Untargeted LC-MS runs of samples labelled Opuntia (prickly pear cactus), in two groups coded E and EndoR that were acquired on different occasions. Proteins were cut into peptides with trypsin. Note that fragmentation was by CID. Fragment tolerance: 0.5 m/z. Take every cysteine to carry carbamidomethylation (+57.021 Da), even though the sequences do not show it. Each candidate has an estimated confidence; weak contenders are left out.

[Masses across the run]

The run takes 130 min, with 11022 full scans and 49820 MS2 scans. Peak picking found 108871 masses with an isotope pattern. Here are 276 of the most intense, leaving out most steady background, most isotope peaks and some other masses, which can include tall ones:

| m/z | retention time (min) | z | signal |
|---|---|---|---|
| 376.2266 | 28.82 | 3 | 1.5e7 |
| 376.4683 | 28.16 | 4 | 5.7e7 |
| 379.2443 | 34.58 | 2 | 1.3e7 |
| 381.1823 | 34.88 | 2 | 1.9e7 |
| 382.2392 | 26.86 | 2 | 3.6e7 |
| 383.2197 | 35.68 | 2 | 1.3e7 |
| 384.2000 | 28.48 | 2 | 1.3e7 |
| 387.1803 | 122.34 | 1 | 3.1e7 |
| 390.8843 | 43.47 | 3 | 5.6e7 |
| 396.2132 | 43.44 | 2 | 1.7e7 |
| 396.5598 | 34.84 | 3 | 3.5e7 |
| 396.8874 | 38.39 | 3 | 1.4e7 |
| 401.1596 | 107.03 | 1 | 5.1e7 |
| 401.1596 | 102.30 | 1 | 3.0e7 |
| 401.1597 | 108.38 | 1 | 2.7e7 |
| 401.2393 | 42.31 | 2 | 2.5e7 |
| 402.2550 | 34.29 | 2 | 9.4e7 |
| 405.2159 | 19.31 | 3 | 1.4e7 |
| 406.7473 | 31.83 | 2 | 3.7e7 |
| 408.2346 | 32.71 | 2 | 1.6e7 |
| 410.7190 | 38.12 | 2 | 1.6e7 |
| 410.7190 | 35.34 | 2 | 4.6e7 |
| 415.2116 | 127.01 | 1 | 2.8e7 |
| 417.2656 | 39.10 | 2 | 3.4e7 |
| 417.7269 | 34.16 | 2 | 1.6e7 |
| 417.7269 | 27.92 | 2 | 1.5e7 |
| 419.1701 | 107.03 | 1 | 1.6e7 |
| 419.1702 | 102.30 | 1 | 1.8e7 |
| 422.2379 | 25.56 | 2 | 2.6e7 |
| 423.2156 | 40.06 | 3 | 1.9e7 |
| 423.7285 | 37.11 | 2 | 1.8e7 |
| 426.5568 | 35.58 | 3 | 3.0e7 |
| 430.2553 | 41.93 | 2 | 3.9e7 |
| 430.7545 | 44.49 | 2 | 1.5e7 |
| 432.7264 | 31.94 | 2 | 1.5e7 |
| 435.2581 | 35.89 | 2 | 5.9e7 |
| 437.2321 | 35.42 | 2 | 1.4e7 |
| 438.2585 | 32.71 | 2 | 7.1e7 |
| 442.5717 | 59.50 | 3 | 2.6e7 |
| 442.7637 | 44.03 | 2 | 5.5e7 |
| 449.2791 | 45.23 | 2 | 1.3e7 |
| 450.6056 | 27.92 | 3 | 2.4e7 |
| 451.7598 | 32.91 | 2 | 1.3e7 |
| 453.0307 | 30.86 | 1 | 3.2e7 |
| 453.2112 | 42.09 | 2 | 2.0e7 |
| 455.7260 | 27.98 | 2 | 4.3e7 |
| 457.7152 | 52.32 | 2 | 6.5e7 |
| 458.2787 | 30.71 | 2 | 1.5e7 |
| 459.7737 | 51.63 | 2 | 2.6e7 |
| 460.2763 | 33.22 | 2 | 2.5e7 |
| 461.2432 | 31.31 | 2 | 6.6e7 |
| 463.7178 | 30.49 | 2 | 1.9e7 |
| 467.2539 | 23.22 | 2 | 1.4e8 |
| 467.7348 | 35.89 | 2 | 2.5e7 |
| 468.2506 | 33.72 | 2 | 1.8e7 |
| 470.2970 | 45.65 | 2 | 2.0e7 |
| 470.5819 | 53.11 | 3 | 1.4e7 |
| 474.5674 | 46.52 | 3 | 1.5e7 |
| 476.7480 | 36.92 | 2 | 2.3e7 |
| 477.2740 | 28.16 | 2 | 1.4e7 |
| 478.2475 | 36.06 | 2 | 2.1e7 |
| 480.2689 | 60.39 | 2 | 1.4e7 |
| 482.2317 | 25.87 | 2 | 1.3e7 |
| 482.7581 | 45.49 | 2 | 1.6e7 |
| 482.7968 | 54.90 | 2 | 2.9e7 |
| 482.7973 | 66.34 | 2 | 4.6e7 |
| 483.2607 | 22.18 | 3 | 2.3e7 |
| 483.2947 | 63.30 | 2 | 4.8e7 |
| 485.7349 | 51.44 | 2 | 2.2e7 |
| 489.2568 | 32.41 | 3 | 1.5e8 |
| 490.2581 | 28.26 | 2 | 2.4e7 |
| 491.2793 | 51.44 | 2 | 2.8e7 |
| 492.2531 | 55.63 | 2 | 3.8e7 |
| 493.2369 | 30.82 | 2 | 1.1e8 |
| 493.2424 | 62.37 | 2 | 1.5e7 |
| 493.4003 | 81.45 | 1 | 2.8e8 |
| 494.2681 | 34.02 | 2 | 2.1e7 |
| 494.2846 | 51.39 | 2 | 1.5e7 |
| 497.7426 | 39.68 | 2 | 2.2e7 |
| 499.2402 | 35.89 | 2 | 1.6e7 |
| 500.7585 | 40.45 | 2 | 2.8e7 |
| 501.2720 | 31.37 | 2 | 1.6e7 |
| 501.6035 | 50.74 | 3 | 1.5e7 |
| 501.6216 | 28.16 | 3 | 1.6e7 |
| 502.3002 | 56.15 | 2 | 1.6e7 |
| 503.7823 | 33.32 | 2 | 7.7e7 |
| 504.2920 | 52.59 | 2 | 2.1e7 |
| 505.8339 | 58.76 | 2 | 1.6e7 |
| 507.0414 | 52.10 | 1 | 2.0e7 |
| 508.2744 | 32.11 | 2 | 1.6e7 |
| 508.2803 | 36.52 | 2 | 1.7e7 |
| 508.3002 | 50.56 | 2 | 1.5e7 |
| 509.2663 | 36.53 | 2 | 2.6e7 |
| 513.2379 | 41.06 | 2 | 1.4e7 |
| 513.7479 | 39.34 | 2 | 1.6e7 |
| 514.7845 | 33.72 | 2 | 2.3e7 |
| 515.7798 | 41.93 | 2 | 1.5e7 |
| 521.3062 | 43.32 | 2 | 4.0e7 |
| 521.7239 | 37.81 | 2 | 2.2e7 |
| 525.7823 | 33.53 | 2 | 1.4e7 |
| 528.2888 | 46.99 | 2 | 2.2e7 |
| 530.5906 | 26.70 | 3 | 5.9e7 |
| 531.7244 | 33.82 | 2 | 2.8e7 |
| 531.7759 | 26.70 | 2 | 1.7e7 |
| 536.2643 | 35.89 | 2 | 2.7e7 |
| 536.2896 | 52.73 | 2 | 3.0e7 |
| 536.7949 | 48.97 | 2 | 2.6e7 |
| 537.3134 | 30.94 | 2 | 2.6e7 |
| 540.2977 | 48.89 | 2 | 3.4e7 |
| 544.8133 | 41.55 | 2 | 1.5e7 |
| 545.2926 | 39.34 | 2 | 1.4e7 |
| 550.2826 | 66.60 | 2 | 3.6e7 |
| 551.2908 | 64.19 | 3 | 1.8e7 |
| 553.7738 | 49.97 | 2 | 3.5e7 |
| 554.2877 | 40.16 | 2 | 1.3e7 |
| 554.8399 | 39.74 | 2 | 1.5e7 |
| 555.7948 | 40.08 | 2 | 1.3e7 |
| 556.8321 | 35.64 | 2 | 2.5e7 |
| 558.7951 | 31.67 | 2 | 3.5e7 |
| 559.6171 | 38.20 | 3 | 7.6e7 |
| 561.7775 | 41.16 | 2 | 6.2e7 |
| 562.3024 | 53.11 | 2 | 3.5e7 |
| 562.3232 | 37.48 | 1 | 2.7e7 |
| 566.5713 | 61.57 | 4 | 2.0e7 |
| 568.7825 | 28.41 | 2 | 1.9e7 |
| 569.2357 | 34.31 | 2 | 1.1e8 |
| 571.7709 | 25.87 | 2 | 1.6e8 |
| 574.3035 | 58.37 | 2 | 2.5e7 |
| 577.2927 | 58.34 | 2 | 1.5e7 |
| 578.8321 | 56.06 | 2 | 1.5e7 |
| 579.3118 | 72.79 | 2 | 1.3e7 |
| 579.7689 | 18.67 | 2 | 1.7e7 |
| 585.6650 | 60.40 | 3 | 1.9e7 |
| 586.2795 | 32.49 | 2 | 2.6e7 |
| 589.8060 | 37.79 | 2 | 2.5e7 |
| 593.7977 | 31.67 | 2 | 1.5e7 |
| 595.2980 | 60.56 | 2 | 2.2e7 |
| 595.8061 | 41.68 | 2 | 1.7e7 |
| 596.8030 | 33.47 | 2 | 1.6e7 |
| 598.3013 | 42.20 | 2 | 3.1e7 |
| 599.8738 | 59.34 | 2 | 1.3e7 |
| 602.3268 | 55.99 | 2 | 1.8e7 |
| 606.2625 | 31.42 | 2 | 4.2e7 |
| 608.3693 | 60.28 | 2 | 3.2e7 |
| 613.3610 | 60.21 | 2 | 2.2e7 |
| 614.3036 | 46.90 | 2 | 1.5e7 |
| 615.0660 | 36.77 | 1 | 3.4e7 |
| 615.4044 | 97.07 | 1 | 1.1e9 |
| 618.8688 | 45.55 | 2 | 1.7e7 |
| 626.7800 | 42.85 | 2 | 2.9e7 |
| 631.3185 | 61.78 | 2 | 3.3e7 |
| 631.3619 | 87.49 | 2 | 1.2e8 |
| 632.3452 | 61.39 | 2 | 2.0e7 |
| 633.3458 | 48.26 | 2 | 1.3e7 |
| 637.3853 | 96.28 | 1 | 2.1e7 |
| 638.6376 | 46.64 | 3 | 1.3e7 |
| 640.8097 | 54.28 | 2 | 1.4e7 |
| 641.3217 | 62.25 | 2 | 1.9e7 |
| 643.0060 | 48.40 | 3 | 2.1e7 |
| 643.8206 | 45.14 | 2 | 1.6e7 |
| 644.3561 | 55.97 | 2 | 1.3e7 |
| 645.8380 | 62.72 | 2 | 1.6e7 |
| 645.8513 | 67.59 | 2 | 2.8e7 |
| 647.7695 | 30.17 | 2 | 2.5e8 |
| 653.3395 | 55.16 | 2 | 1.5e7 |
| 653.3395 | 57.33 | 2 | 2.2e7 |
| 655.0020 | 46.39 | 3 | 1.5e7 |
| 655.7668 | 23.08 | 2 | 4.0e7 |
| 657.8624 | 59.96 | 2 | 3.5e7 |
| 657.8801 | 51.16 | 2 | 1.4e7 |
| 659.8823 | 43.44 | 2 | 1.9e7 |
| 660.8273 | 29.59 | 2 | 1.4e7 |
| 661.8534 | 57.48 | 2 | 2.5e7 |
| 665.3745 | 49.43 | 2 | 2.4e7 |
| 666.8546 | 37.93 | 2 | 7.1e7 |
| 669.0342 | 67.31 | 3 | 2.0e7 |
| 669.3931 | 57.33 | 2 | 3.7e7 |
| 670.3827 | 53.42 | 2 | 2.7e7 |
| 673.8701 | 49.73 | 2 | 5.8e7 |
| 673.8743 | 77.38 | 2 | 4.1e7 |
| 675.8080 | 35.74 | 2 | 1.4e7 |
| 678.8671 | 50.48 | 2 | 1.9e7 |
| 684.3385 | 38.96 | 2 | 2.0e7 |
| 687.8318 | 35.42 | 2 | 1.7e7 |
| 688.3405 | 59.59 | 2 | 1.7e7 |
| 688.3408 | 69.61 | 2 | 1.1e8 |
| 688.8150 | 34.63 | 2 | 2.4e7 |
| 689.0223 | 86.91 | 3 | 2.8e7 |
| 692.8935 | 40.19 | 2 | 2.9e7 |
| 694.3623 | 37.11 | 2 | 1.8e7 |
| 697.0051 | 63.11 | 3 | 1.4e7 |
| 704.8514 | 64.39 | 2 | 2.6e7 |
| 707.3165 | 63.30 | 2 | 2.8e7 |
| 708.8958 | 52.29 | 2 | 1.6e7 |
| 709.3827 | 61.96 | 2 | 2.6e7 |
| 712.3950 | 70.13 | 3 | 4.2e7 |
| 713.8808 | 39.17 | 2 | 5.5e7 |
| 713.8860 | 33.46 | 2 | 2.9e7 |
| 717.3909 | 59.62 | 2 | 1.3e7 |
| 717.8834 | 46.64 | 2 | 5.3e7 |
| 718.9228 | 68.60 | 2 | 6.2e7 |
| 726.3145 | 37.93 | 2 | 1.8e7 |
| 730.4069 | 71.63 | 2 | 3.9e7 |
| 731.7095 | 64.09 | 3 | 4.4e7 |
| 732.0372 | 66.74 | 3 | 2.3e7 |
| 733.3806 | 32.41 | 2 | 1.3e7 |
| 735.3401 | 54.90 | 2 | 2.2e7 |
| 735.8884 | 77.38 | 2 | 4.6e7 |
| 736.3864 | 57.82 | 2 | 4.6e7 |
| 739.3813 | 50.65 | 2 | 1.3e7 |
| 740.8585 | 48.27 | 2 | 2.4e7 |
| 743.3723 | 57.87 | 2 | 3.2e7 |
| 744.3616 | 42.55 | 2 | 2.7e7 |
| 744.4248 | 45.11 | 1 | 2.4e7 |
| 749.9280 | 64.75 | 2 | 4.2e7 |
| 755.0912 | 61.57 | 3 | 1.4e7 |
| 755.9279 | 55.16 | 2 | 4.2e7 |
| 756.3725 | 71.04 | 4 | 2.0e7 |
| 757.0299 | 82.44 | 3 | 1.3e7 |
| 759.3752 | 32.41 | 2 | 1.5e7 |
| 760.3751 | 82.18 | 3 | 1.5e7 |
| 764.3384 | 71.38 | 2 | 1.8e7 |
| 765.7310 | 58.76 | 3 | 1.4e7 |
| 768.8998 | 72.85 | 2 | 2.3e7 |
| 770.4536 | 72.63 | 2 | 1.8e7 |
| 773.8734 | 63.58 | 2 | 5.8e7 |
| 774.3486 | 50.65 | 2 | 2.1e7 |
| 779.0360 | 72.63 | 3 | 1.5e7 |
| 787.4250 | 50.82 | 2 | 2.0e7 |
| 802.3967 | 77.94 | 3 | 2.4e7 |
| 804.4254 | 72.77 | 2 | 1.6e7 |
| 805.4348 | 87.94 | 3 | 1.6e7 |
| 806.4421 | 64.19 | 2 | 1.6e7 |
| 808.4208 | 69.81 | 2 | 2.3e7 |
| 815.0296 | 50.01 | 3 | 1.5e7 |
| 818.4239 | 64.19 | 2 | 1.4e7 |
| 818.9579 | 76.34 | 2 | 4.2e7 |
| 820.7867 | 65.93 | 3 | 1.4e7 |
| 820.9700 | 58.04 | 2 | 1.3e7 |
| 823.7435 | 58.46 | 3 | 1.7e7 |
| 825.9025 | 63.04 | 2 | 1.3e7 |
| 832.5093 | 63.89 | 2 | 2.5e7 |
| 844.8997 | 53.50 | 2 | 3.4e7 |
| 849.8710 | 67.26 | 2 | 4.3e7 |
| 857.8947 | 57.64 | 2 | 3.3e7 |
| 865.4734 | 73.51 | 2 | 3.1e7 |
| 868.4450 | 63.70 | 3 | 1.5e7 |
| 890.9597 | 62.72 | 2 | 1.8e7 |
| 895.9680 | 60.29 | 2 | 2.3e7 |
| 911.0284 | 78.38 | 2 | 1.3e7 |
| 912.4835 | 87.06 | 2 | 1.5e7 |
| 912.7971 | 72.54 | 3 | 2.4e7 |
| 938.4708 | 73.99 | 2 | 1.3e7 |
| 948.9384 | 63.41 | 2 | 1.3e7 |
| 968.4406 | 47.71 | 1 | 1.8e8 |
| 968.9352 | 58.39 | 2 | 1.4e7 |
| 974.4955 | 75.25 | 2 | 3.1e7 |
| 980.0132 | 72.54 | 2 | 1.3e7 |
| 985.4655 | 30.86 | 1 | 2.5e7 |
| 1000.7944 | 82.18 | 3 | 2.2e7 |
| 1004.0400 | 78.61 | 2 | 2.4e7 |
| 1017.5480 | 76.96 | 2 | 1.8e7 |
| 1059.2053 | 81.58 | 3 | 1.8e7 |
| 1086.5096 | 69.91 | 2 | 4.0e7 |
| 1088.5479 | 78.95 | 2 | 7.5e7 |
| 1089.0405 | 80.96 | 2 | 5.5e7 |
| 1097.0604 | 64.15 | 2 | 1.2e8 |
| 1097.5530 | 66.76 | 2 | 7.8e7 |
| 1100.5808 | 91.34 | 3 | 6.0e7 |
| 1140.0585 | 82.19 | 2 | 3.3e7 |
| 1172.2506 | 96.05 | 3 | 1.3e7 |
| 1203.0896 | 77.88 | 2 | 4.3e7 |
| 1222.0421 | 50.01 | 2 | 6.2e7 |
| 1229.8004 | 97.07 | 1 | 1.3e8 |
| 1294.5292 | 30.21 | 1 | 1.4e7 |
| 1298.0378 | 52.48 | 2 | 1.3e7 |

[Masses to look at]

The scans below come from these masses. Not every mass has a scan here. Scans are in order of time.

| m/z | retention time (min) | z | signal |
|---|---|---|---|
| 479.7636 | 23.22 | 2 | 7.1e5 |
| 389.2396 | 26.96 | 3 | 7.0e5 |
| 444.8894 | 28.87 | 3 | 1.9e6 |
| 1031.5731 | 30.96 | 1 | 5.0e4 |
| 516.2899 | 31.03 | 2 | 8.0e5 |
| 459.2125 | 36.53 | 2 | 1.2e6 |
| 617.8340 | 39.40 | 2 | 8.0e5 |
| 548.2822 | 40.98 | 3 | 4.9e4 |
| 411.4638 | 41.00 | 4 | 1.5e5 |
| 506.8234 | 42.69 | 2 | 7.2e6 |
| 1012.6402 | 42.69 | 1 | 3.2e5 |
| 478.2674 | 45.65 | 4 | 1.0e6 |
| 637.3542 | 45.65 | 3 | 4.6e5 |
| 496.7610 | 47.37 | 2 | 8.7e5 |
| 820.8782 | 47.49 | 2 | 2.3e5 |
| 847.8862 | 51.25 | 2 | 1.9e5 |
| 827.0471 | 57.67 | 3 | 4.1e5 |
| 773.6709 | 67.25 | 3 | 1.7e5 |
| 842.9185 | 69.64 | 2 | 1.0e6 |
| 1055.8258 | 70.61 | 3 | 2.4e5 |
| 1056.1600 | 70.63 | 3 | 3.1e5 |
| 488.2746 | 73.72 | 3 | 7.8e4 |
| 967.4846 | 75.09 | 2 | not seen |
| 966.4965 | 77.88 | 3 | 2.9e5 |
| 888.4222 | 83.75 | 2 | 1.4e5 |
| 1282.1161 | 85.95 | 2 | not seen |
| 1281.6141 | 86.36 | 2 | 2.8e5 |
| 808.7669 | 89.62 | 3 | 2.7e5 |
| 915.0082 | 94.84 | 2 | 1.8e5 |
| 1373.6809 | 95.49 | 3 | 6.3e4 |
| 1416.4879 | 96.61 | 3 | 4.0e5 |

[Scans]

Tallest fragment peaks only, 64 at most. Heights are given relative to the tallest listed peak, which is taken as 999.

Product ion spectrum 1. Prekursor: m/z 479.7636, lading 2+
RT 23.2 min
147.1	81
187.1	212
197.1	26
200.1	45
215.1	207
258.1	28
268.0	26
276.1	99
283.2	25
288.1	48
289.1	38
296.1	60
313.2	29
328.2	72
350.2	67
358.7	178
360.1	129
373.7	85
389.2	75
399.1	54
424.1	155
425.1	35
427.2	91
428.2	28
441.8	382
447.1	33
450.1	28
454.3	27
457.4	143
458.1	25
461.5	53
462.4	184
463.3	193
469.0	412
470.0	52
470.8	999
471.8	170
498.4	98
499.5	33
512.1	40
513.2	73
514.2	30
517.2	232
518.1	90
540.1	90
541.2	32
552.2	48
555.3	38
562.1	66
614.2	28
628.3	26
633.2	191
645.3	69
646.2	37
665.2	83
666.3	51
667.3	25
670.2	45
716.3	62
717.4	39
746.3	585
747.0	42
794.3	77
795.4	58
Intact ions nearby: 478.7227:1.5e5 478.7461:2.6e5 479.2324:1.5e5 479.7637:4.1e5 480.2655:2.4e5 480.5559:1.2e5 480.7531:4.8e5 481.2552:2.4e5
Interpreted peaks: 147.1 y1 +K, 276.1 y2 +E, 517.2 y4 +LQ, 313.2 b3 +QIA, 555.3 b5 +EL, 258.1 y2-H2O, 628.3 y5-H2O, 296.1 b3-NH3, 424.1 b4-H2O, 665.2 b6-H2O, 794.3 b7-H2O, 470.8 precursor-H2O 2+, 518.1 y4 M+1
Best hit: QIAELQEK, 90%; ELAQQIEK, 5%

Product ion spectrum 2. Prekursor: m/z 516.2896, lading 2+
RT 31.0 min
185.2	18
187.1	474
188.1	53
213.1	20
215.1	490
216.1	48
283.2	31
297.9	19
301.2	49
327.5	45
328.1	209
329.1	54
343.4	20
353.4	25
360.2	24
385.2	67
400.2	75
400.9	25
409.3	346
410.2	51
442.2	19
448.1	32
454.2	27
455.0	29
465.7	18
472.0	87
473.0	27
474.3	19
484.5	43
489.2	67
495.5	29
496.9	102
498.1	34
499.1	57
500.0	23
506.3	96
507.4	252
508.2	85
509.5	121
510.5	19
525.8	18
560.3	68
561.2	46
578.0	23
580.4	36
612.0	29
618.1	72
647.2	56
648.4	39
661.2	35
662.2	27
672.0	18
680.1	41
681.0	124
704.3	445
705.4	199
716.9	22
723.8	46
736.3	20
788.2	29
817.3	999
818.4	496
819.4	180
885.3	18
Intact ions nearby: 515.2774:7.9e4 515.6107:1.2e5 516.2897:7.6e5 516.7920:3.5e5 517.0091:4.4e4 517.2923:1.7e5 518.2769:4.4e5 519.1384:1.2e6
Interpreted peaks: 360.2 y3 +NVK, 489.2 y4 +E, 560.3 y5 +A, 647.2 y6 +S, 704.3 y7 +G, 817.3 y8 +L, 409.3 y8 2+, 215.1 b2 +TI, 328.1 b3 +L, 385.2 b4 +G, 472.0 b5 +S, 454.2 b5-H2O, 187.1 a2, 507.4 precursor-H2O 2+, 508.2 precursor-NH3 2+, 473.0 b5 M+1, 705.4 y7 M+1, 818.4 y8 M+1
Best hit: TILGSAENVK, 99%

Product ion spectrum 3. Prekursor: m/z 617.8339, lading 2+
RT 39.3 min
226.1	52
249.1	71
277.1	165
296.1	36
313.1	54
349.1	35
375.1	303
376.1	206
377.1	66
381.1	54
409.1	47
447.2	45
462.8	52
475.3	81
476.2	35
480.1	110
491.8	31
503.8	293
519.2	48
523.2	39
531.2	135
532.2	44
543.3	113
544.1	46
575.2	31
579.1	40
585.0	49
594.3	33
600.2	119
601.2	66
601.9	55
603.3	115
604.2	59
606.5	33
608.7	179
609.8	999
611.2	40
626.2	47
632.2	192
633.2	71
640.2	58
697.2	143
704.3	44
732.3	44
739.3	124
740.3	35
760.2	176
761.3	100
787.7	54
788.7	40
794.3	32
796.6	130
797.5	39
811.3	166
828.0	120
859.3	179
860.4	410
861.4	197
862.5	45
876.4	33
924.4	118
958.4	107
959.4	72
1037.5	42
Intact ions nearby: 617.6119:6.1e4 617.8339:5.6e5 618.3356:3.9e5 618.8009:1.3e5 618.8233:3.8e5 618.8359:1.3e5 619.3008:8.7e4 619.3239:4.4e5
Interpreted peaks: 375.1 y3 +PQM, 531.2 y4 +R, 632.2 y5 +T, 760.2 y6 +Q, 859.3 y7 +V, 958.4 y8 +V, 277.1 b2 +IY, 475.3 b4 +VV, 603.3 b5 +Q, 704.3 b6 +T, 860.4 b7 +R, 543.3 b9 2+ +PQ, 249.1 a2, 447.2 a4, 608.7 precursor-H2O 2+, 476.2 b4 M+1, 532.2 y4 M+1, 604.2 b5 M+1, 633.2 y5 M+1, 761.3 y6 M+1, 861.4 b7 M+1, 959.4 y8 M+1
Best hit: IYVVQTRPQM, 95%

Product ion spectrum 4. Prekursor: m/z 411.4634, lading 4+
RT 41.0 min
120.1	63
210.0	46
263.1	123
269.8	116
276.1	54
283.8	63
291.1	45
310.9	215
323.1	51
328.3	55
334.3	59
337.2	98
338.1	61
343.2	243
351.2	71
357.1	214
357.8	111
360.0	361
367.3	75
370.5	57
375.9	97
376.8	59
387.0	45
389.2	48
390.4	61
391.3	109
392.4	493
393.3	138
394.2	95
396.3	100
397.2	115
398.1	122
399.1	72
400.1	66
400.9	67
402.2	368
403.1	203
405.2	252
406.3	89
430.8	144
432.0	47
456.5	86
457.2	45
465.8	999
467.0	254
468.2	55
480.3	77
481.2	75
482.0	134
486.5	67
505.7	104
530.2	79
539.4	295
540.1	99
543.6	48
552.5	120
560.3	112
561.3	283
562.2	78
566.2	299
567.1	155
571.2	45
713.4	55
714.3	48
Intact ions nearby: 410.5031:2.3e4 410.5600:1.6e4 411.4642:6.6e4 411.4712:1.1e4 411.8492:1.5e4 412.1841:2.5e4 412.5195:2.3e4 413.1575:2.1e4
Interpreted peaks: 392.4 y7 2+, 465.8 y8 2+ +F, 539.4 y9 2+ +F, 360.0 y9 3+, 566.2 b5, 713.4 b6 +F, 357.1 b6 2+, 430.8 b7 2+ +F, 560.3 b10 2+ +SDG, 120.1 Imm-F
Best hit: VHTEVFFSDGHVLR, 90%

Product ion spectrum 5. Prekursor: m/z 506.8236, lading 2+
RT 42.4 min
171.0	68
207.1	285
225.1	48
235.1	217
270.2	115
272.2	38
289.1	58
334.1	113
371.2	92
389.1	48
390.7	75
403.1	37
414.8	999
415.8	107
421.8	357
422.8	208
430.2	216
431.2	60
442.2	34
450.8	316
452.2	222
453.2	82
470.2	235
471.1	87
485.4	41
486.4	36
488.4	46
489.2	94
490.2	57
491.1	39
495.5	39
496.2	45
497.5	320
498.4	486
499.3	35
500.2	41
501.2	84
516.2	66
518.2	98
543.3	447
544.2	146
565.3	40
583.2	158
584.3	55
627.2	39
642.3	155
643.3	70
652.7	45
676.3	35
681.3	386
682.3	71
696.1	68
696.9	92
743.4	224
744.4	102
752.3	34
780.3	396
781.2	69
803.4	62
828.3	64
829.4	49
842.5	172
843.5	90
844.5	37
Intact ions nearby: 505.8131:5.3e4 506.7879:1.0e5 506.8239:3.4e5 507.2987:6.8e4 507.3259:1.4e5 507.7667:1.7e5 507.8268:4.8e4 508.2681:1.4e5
Interpreted peaks: 430.2 y4, 543.3 y5 +I, 272.2 y5 2+, 642.3 y6 +V, 743.4 y7 +T, 842.5 y8 +V, 421.8 y8 2+, 171.0 b2 +AV, 270.2 b3 +V, 371.2 b4 +T, 470.2 b5 +V, 583.2 b6 +I, 452.2 b5-H2O, 565.3 b6-H2O, 442.2 a5, 497.5 precursor-H2O 2+, 431.2 y4 M+1, 453.2 b5-H2O M+1, 471.1 b5 M+1, 544.2 y5 M+1, 584.3 b6 M+1, 643.3 y6 M+1, 744.4 y7 M+1, 843.5 y8 M+1
Best hit: AVVTVIPSVK, 99%

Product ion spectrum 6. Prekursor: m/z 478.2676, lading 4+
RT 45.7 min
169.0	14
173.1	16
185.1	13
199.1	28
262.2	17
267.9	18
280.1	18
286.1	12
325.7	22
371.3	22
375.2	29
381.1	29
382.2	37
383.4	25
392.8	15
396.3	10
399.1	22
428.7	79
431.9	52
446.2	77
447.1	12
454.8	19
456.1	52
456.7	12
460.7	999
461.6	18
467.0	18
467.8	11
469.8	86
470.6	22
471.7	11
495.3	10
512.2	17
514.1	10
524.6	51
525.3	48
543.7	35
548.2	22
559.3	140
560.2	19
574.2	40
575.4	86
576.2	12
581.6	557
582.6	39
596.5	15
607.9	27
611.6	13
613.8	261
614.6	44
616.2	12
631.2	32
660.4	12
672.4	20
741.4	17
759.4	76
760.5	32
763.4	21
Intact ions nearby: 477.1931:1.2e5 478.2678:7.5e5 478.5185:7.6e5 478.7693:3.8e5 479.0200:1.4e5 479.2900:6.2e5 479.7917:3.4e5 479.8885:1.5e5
Interpreted peaks: 548.2 y5, 574.2 y10 2+, 581.6 y15 3+, 325.7 b6 2+, 763.4 b7 +I, 431.9 b8 2+ +V, 575.4 y15-H2O 3+, 613.8 b11 2+ or y16 3+
Best hit: APLRPDIVTYVHSNISK, 99%

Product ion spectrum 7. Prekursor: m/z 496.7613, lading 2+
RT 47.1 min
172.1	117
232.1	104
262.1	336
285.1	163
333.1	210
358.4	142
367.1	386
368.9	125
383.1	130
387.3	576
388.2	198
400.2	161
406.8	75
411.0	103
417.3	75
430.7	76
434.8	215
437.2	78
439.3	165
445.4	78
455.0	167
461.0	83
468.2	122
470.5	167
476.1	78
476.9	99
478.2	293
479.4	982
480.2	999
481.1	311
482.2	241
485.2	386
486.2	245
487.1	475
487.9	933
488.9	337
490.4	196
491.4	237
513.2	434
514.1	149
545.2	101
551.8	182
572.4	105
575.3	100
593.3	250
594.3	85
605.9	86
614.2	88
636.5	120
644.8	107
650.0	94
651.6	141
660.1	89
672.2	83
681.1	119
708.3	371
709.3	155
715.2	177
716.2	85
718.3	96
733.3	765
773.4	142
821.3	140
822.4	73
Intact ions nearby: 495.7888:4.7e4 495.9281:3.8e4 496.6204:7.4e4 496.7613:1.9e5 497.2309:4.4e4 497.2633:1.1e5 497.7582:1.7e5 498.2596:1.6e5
Interpreted peaks: 232.1 y2 +GR, 333.1 y3 +T, 480.2 y4 +F, 593.3 y5 +I, 708.3 y6 +D, 821.3 y7 +L, 468.2 y8 2+ +N, 172.1 b2 +GN, 285.1 b3 +L, 400.2 b4 +D, 513.2 b5 +I, 575.3 y5-H2O, 383.1 b4-NH3, 487.9 precursor-H2O 2+, 481.1 y4 M+1, 514.1 b5 M+1, 594.3 y5 M+1, 709.3 y6 M+1, 822.4 y7 M+1
Best hit: GNLDIFTGR, 99%

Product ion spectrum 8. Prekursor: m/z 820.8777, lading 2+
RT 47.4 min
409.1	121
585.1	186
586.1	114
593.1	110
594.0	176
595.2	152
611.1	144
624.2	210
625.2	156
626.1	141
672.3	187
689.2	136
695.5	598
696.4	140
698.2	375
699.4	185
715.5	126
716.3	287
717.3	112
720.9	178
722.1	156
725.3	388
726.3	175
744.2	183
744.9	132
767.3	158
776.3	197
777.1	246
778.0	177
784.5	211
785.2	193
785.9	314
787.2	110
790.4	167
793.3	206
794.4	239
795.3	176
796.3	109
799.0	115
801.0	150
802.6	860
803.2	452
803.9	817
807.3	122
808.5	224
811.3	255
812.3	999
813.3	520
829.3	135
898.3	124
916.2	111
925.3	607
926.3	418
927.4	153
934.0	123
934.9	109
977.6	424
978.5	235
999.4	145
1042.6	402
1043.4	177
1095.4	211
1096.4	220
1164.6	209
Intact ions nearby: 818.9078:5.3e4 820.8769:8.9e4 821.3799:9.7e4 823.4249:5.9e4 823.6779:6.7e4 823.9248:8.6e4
Interpreted peaks: 409.1 y3 +MMK, 624.2 y5 +SQ, 725.3 y6 +T, 812.3 y7 +S, 925.3 y8 +I, 1095.4 y10 +GL, 720.9 y13 2+ +SEE, 716.3 b7, 829.3 b8 +I, 585.1 b6-H2O, 698.2 b7-H2O, 811.3 b8-H2O, 898.3 b9-H2O, 999.4 b10-H2O, 699.4 b7-H2O M+1, 717.3 b7 M+1, 726.3 y6 M+1, 813.3 y7 M+1, 926.3 y8 M+1
Best hit: EASEEGLISTSQMMK, 99%

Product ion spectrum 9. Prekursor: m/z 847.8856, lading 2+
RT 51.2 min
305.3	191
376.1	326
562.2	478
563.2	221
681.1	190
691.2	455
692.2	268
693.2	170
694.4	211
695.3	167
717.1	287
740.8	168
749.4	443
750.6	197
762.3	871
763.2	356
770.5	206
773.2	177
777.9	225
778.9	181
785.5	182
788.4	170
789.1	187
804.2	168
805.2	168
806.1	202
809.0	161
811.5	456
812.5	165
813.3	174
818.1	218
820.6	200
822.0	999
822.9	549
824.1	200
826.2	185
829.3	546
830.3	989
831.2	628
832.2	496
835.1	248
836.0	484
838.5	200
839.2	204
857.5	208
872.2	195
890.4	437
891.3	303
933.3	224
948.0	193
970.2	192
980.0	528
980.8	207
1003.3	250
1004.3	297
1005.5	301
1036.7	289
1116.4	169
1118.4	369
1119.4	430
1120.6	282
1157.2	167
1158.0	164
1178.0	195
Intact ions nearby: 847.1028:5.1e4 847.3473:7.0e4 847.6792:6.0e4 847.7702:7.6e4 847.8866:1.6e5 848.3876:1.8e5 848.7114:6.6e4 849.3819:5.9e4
Interpreted peaks: 376.1 y4, 562.2 y5 +W, 691.2 y6 +E, 762.3 y7 +A, 890.4 y8 +Q, 1003.3 y9 +L, 1118.4 y10 +D, 692.2 b6, 805.2 b7 +L, 933.3 b8 +Q, 1004.3 b9 +A, 1116.4 b10-NH3, 563.2 y5 M+1, 763.2 y7 M+1, 891.3 y8 M+1
Best hit: FADNEDLQAEWASAK, 99%

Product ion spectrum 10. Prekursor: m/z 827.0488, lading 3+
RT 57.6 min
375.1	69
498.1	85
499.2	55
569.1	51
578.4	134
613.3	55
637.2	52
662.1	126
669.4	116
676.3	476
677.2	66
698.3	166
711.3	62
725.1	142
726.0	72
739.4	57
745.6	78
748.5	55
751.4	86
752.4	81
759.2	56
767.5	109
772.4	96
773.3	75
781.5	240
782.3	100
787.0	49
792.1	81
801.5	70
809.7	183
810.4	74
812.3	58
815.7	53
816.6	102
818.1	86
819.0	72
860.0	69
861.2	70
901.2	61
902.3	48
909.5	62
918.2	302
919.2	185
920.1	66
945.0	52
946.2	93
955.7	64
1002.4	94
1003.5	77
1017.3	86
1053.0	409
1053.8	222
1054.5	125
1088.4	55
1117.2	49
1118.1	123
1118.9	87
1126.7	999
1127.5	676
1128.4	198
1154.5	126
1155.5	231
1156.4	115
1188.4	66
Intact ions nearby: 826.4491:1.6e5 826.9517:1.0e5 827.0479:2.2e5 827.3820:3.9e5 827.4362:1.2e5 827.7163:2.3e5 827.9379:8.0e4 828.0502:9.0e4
Interpreted peaks: 569.1 y5, 698.3 y6 +E, 861.2 y7 +Y, 918.2 y8 +G, 637.2 y11 2+ +KNI, 860.0 y15 2+, 909.5 y16 2+ +V, 945.0 y17 2+ +A, 1002.4 y18 2+ +D, 1053.0 y19 2+ +T, 1126.7 y20 2+ +F, 751.4 y20 3+, 375.1 b3 +NLF, 662.1 b6 +TDA, 725.1 b13 2+, 781.5 b14 2+ +I, 809.7 b15 2+ +G, 1188.4 b11-H2O, 772.4 b14-H2O 2+, 919.2 y8 M+1
Best hit: NLFTDAVNTDDKNIGYEGSYDK, 99%

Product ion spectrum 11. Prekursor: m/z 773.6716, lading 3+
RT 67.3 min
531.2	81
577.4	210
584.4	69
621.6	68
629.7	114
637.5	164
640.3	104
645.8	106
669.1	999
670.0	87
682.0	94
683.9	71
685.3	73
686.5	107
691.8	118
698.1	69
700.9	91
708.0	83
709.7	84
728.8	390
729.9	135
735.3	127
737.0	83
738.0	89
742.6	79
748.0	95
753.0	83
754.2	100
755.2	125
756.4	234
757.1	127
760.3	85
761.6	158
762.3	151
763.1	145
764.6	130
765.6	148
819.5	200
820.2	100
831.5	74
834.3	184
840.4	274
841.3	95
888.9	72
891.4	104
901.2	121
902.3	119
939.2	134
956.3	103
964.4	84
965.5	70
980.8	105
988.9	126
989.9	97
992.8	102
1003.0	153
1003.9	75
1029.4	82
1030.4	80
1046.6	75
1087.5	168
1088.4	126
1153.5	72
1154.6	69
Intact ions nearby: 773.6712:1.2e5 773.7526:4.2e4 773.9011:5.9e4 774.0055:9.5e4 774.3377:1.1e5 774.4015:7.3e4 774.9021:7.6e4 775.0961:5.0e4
Interpreted peaks: 640.3 y6, 754.2 y7 +N, 901.2 y8 +F, 669.1 y17 3+, 939.2 b8, 629.7 b11 2+ +FAT, 709.7 b12 2+ +C, 964.4 b16 2+, 992.8 b17 2+ +G
Best hit: DEACHNLVFATCFNTFGGMK, 90%

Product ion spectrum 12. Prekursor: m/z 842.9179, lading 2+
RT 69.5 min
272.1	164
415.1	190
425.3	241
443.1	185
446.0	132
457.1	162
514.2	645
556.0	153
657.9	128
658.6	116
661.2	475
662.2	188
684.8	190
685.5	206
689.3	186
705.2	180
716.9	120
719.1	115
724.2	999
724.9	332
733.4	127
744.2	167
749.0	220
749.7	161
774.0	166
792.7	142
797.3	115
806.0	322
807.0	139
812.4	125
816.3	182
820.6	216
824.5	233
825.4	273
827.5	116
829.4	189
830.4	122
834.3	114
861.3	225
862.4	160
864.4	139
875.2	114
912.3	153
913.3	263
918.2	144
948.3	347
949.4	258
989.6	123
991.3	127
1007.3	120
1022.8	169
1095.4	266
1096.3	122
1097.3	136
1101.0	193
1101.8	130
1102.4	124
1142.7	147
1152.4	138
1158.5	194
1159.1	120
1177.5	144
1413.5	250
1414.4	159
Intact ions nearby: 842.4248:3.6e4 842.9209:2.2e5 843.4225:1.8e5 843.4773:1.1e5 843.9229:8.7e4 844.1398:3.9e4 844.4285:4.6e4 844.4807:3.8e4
Interpreted peaks: 272.1 y2 +PR, 457.1 y4 +GQ, 514.2 y5 +G, 661.2 y6 +F, 861.3 y8 +SL, 948.3 y9 +S, 1095.4 y10 +F, 705.2 y14 2+, 749.0 y15 2+ +S, 1413.5 b15, 719.1 b8-H2O, 662.2 y6 M+1, 862.4 y8 M+1, 949.4 y9 M+1, 1096.3 y10 M+1, 1414.4 b15 M+1
Best hit: TSSSGGLFSSLFGGQPR, 99%

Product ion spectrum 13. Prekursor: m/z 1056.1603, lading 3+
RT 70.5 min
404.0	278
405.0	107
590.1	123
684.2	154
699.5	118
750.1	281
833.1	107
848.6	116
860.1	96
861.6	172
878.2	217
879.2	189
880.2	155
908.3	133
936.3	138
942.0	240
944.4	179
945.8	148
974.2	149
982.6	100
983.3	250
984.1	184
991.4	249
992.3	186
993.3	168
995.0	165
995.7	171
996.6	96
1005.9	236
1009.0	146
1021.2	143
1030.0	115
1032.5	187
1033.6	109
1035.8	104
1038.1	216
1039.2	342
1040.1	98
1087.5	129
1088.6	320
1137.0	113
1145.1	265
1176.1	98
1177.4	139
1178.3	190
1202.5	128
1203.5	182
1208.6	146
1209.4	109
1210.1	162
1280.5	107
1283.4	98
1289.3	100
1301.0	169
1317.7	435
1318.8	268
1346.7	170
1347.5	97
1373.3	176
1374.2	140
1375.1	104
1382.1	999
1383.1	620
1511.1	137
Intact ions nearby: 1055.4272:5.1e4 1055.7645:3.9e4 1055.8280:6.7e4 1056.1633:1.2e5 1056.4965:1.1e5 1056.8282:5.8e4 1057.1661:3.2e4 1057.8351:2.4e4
Interpreted peaks: 404.0 y3 +PCK, 590.1 y5 +DA, 750.1 y6 +C, 878.2 y7 +Q, 991.4 y8 +L, 1177.4 y9 +W, 982.6 y17 2+, 1087.5 b10, 1202.5 b11 +D, 944.4 b18 2+, 995.0 b19 2+ +T, 1208.6 b22 2+ +WLQ, 1382.1 b25 2+ +CDA, 405.0 y3 M+1, 992.3 y8 M+1
Best hit: VGNPAKPYFLDPDTGSDLTWLQCDAPCK via the M+1 peak, 80%; VGN[+0.9840]PAKPYFLDPDTGSDLTWLQCDAPCK, 5%

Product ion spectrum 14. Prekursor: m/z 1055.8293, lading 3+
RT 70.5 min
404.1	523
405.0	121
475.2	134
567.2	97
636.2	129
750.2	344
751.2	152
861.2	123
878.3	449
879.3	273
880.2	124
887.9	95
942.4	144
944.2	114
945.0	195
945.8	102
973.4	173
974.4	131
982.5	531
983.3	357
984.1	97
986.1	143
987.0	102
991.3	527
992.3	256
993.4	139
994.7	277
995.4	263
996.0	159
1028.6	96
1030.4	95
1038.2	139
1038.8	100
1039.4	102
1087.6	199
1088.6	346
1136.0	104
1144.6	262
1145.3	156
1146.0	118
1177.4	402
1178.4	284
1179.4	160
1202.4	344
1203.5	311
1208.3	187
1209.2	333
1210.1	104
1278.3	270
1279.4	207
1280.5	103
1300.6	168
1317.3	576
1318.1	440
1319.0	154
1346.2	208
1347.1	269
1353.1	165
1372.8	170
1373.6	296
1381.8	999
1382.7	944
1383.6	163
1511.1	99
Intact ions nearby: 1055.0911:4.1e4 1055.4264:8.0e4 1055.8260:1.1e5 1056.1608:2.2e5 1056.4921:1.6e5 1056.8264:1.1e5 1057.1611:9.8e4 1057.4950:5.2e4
Interpreted peaks: 404.1 y3 +PCK, 475.2 y4 +A, 750.2 y6 +CD, 878.3 y7 +Q, 991.3 y8 +L, 1177.4 y9 +W, 982.5 y17 2+, 567.2 b6, 1202.4 b11, 887.9 b17 2+, 945.0 b18 2+ +L, 994.7 b19 2+ +T, 1144.6 b21 2+ +WL, 1346.2 b24 2+ +QCD, 1381.8 b25 2+ +A, 861.2 y7-NH3, 986.1 b19-H2O 2+, 973.4 y17-H2O 2+ or y8-H2O, 405.0 y3 M+1, 751.2 y6 M+1, 879.3 y7 M+1, 992.3 y8 M+1, 1178.4 y9 M+1, 1203.5 b11 M+1
Best hit: VGNPAKPYFLDPDTGSDLTWLQCDAPCK, 90%

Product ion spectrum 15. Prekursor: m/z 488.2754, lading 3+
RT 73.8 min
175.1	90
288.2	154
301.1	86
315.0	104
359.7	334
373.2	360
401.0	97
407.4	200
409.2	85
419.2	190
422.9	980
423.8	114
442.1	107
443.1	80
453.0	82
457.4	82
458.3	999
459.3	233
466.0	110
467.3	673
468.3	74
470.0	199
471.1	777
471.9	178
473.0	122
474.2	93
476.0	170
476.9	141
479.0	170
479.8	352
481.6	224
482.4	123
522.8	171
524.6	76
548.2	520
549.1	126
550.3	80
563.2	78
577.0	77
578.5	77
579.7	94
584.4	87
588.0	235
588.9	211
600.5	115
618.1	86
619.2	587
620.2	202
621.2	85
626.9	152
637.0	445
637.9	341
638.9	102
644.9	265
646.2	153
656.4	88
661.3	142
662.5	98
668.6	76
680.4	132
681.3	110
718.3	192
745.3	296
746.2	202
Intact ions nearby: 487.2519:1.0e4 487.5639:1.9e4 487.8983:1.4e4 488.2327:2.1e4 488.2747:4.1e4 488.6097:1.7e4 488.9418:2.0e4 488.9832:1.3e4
Interpreted peaks: 175.1 y1 +R, 288.2 y2 +I, 419.2 y3 +M, 548.2 y4 +E, 619.2 y5 +A, 718.3 y6 +V, 359.7 y6 2+, 409.2 y7 2+ +V, 646.2 b6, 745.3 b7 +V, 373.2 b7 2+, 422.9 b8 2+ +V, 458.3 b9 2+ +A, 522.8 b10 2+ +E, 644.9 b12 2+ +MI, 549.1 y4 M+1, 620.2 y5 M+1
Best hit: IQAAVYVVAEMIR, 95%

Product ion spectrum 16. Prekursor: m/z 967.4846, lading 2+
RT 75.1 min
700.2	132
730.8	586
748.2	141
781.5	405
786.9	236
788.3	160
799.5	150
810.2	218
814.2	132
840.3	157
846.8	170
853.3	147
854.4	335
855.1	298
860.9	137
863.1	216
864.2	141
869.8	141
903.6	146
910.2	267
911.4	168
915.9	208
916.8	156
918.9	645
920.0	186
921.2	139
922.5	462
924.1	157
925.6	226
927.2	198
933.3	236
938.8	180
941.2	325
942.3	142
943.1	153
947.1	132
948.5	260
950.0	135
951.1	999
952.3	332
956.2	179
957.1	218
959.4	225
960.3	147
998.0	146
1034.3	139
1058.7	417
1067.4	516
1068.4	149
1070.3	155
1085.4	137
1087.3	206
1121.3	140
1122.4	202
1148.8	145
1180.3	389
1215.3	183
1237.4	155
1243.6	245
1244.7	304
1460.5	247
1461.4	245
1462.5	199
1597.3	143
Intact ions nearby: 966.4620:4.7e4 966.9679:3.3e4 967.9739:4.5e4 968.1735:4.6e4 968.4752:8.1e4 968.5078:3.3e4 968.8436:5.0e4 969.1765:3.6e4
Interpreted peaks: nothing assigned
Best hit: not identified

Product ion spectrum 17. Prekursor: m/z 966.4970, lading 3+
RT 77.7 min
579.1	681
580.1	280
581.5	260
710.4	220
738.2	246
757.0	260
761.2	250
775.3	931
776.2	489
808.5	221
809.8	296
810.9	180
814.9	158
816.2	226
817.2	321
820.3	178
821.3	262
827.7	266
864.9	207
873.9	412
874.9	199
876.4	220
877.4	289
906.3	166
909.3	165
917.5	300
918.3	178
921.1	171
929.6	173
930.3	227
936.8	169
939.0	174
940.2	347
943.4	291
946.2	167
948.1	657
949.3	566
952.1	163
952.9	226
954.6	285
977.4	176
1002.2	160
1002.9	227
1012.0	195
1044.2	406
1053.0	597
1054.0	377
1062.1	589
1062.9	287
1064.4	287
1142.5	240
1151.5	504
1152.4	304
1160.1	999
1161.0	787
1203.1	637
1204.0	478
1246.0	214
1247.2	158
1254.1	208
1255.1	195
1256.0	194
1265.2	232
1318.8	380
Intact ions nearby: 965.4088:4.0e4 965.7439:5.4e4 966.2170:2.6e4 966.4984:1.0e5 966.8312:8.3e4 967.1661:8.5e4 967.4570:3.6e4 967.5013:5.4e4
Interpreted peaks: 579.1 y5, 775.3 y7 +PV, 876.4 y8 +T, 977.4 y9 +T, 1064.4 y10 +S, 1151.5 y11 +S, 710.4 b12 2+, 761.2 b13 2+ +T, 817.2 b14 2+ +L, 873.9 b15 2+ +L, 1062.1 b19 2+, 1160.1 b21 2+ +PV, 1254.1 b23 2+ +ST, 918.3 b8-NH3, 952.1 b17-H2O 2+, 917.5 b16 2+ or b25 3+, 580.1 y5 M+1, 776.2 y7 M+1, 1152.4 y11 M+1
Best hit: IDHLQSQINELQTLLSSTTPVSTKDE, 90%

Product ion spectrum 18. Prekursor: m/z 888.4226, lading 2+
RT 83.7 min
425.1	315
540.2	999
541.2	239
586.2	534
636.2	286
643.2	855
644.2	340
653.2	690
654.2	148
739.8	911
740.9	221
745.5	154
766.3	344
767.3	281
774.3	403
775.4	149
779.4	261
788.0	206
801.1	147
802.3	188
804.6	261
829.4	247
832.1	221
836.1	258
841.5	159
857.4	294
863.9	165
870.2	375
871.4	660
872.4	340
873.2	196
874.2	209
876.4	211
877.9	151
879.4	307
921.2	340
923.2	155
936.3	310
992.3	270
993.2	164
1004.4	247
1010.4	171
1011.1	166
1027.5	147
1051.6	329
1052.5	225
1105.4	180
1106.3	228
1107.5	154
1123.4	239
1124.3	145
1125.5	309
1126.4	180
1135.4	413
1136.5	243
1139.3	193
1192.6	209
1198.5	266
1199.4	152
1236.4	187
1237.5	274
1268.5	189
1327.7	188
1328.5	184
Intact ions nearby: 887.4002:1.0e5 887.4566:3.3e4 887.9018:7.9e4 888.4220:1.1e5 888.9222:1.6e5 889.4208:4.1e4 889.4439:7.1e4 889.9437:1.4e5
Interpreted peaks: 425.1 y3 +YSR, 540.2 y4 +D, 653.2 y5 +L, 766.3 y6 +L, 936.3 y8 +GL, 1051.6 y9 +D, 1198.5 y10 +F, 1327.7 y11 +E, 779.4 y13 2+ +MV, 1010.4 b9, 1123.4 b10 +L, 636.2 y5-NH3, 992.3 b9-H2O, 1105.4 b10-H2O, 541.2 y4 M+1, 654.2 y5 M+1, 993.2 b9-H2O M+1, 1052.5 y9 M+1, 1124.3 b10 M+1, 1199.4 y10 M+1, 1328.5 y11 M+1
Best hit: SMMVEFDGLLLDYSR, 85%; SMMVEFDGILIDYSR, 15%

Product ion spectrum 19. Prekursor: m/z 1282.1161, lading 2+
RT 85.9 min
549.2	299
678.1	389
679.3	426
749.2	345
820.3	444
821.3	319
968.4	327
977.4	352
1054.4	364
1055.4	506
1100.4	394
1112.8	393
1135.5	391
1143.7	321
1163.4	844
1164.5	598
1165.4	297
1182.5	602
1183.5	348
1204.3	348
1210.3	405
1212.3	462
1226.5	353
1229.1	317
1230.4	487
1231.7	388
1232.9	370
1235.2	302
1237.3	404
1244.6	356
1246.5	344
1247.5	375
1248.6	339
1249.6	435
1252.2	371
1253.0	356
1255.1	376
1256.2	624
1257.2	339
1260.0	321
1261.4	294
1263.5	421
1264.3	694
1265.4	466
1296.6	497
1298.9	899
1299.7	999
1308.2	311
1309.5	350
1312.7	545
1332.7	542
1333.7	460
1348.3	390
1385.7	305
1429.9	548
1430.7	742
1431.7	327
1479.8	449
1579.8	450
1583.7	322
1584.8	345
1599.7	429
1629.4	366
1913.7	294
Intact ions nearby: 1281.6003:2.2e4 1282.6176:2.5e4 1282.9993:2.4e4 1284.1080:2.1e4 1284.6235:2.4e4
Interpreted peaks: 549.2 y5, 678.1 y6 +E, 749.2 y7 +A, 820.3 y8 +A, 1054.4 y10 +SF, 1296.6 y12 +LQ[+0.9840], 1583.7 y15 +SAE, 1584.8 y15 M+1
Best hit: LYNFISQNSAELQ[+0.9840]SFAAEMGVSR, 60%; LYNFISQNSAELQSFAAEMGVSR via the M+1 peak, 5%

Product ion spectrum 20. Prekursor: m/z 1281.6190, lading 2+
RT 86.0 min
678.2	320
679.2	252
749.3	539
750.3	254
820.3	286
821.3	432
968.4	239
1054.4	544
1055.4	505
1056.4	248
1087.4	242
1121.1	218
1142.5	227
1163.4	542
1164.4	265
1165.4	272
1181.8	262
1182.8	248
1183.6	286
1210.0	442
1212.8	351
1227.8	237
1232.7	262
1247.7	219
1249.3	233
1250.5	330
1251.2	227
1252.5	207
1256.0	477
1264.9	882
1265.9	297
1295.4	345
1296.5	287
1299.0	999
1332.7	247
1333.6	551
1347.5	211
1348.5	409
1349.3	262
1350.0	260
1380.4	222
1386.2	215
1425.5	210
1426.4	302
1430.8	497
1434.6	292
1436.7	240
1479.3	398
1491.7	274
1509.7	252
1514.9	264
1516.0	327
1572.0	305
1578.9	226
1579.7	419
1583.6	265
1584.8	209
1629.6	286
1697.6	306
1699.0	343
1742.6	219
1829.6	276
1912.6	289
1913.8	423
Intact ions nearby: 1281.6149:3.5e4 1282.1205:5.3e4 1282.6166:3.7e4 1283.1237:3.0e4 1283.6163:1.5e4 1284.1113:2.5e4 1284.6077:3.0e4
Interpreted peaks: 678.2 y6, 749.3 y7 +A, 820.3 y8 +A, 1054.4 y10 +SF, 1295.4 y12 +LQ, 1380.4 b12, 1742.6 b15 +QSF, 1165.4 y11-NH3, 1491.7 b13-NH3, 750.3 y7 M+1, 1296.5 y12 M+1
Best hit: LYNFISQNSAELQSFAAEMGVSR, 90%

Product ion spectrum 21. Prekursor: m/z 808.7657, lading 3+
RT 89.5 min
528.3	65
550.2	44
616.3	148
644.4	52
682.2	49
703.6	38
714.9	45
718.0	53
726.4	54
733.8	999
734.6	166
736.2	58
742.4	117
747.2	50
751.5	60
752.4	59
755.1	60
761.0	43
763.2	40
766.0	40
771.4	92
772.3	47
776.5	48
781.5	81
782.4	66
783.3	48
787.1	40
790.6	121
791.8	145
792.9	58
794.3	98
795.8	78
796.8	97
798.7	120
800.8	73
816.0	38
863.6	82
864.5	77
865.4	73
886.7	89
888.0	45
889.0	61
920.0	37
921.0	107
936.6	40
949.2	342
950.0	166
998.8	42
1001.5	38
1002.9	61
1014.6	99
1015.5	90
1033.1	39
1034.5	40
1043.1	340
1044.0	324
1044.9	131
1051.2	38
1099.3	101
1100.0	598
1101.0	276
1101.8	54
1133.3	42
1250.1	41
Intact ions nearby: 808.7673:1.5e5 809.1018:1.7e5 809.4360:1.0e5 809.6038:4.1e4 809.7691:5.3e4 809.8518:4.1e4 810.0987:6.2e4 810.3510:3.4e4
Interpreted peaks: 644.4 y11 2+, 863.6 y15 2+, 949.2 y17 2+ +GN, 1014.6 y18 2+ +M, 1043.1 y19 2+ +G, 1100.0 y20 2+ +L, 733.8 y20 3+, 771.4 y21 3+ +L, 528.3 b5
Best hit: ILLGMGNPLLDISAHVDEEFLK, 85%

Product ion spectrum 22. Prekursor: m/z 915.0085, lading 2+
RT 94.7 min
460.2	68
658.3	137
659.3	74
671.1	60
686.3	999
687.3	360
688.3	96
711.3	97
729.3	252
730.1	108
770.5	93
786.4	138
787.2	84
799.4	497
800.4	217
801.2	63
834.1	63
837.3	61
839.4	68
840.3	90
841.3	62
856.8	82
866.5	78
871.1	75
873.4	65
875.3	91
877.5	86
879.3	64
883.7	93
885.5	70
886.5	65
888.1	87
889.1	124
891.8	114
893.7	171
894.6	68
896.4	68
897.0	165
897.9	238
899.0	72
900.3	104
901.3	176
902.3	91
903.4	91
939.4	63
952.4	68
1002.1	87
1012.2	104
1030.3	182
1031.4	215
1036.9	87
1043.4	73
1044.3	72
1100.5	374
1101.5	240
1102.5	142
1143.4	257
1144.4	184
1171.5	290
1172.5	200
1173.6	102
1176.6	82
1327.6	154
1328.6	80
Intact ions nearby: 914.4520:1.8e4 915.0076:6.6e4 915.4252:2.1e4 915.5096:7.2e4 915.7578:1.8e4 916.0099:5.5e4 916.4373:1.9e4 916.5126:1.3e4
Interpreted peaks: 460.2 y4, 686.3 y6 +PE, 799.4 y7 +L, 1043.4 y9 +ML, 1100.5 y10 +G, 1171.5 y11 +A, 1327.6 y13 +GV, 658.3 b6, 729.3 b7 +A, 1030.3 b10 +GML, 1143.4 b11 +L, 711.3 b7-H2O, 786.4 y15 2+ or b8, 659.3 b6 M+1, 687.3 y6 M+1, 730.1 b7 M+1, 800.4 y7 M+1, 1101.5 y10 M+1, 1144.4 b11 M+1, 1172.5 y11 M+1, 1328.6 y13 M+1
Best hit: WAMLGVAGMLLPEVLTK, 90%

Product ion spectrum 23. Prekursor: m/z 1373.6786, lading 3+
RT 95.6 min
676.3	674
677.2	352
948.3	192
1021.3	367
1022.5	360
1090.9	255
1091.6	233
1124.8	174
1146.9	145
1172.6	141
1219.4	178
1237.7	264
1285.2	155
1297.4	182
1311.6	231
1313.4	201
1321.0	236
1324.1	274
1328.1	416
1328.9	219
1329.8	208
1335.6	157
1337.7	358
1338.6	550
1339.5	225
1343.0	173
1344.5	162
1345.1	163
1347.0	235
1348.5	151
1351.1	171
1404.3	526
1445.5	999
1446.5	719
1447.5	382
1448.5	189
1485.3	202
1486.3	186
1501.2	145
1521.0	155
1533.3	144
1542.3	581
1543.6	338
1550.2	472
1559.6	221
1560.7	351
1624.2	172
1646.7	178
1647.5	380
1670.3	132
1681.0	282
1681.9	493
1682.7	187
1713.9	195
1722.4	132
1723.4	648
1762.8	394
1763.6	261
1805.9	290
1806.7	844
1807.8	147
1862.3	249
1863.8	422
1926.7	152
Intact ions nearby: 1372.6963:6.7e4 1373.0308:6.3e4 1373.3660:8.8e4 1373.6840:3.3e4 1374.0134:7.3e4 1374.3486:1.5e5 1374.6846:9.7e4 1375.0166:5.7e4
Interpreted peaks: 676.3 y6, 1021.3 y9 +ETD, 1348.5 y12 +DLV, 1445.5 y13 +P, 1559.6 y14 +N, 1646.7 y15 +S, 1090.9 y20 2+, 1146.9 y21 2+ +L, 1311.6 y25 2+, 1485.3 y28 2+ +YGQ, 1542.3 y29 2+ +N, 1624.2 y30 2+ +Y, 1681.0 y31 2+ +N, 1762.8 y32 2+ +Y, 1805.9 y33 2+ +S, 1862.3 y34 2+ +L, 1926.7 y35 2+ +Q, 1313.4 b11, 1337.7 b25 2+, 1550.2 b29 2+, 1722.4 b32 2+ +ETD, 1533.3 y29-H2O 2+, 677.2 y6 M+1, 1446.5 y13 M+1
Best hit: GPIQLSYNYNYGQAGEALGLDLLSNPDLVETDPVVSFK + a sodium ion in place of a proton (+21.982 Da) (site open), 40%

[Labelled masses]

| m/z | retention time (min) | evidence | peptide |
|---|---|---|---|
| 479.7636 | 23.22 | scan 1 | QIAELQEK |
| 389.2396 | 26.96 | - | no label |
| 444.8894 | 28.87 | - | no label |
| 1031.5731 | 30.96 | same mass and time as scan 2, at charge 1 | TILGSAENVK |
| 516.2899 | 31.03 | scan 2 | TILGSAENVK |
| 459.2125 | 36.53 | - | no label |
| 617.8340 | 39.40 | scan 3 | IYVVQTRPQM |
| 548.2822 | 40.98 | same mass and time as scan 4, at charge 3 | VHTEVFFSDGHVLR |
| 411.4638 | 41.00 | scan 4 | VHTEVFFSDGHVLR |
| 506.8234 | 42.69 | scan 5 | AVVTVIPSVK |
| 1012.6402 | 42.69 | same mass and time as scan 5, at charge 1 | AVVTVIPSVK |
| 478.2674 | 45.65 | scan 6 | APLRPDIVTYVHSNISK |
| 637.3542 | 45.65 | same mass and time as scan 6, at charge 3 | APLRPDIVTYVHSNISK |
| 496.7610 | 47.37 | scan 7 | GNLDIFTGR |
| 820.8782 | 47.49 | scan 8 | EASEEGLISTSQMMK |
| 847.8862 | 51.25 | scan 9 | FADNEDLQAEWASAK |
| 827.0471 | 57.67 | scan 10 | NLFTDAVNTDDKNIGYEGSYDK |
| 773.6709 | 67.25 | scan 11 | DEACHNLVFATCFNTFGGMK |
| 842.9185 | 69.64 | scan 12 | TSSSGGLFSSLFGGQPR |
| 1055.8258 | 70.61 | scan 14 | VGNPAKPYFLDPDTGSDLTWLQCDAPCK |
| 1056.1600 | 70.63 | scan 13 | VGNPAKPYFLDPDTGSDLTWLQCDAPCK via the M+1 peak (modification uncertain) |
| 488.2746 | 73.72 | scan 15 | IQAAVYVVAEMIR |
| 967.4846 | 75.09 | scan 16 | no label |
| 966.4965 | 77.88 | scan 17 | IDHLQSQINELQTLLSSTTPVSTKDE |
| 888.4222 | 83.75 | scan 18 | SMMVEFDGLLLDYSR |
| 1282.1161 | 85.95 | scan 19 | LYNFISQNSAELQ[+0.9840]SFAAEMGVSR (uncertain) |
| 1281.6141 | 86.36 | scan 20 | LYNFISQNSAELQSFAAEMGVSR |
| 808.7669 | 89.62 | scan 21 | ILLGMGNPLLDISAHVDEEFLK |
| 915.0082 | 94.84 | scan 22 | WAMLGVAGMLLPEVLTK |
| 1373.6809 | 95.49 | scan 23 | GPIQLSYNYNYGQAGEALGLDLLSNPDLVETDPVVSFK and a sodium ion in place of a proton (+21.982 Da), position not fixed by the fragments (only a guess) |
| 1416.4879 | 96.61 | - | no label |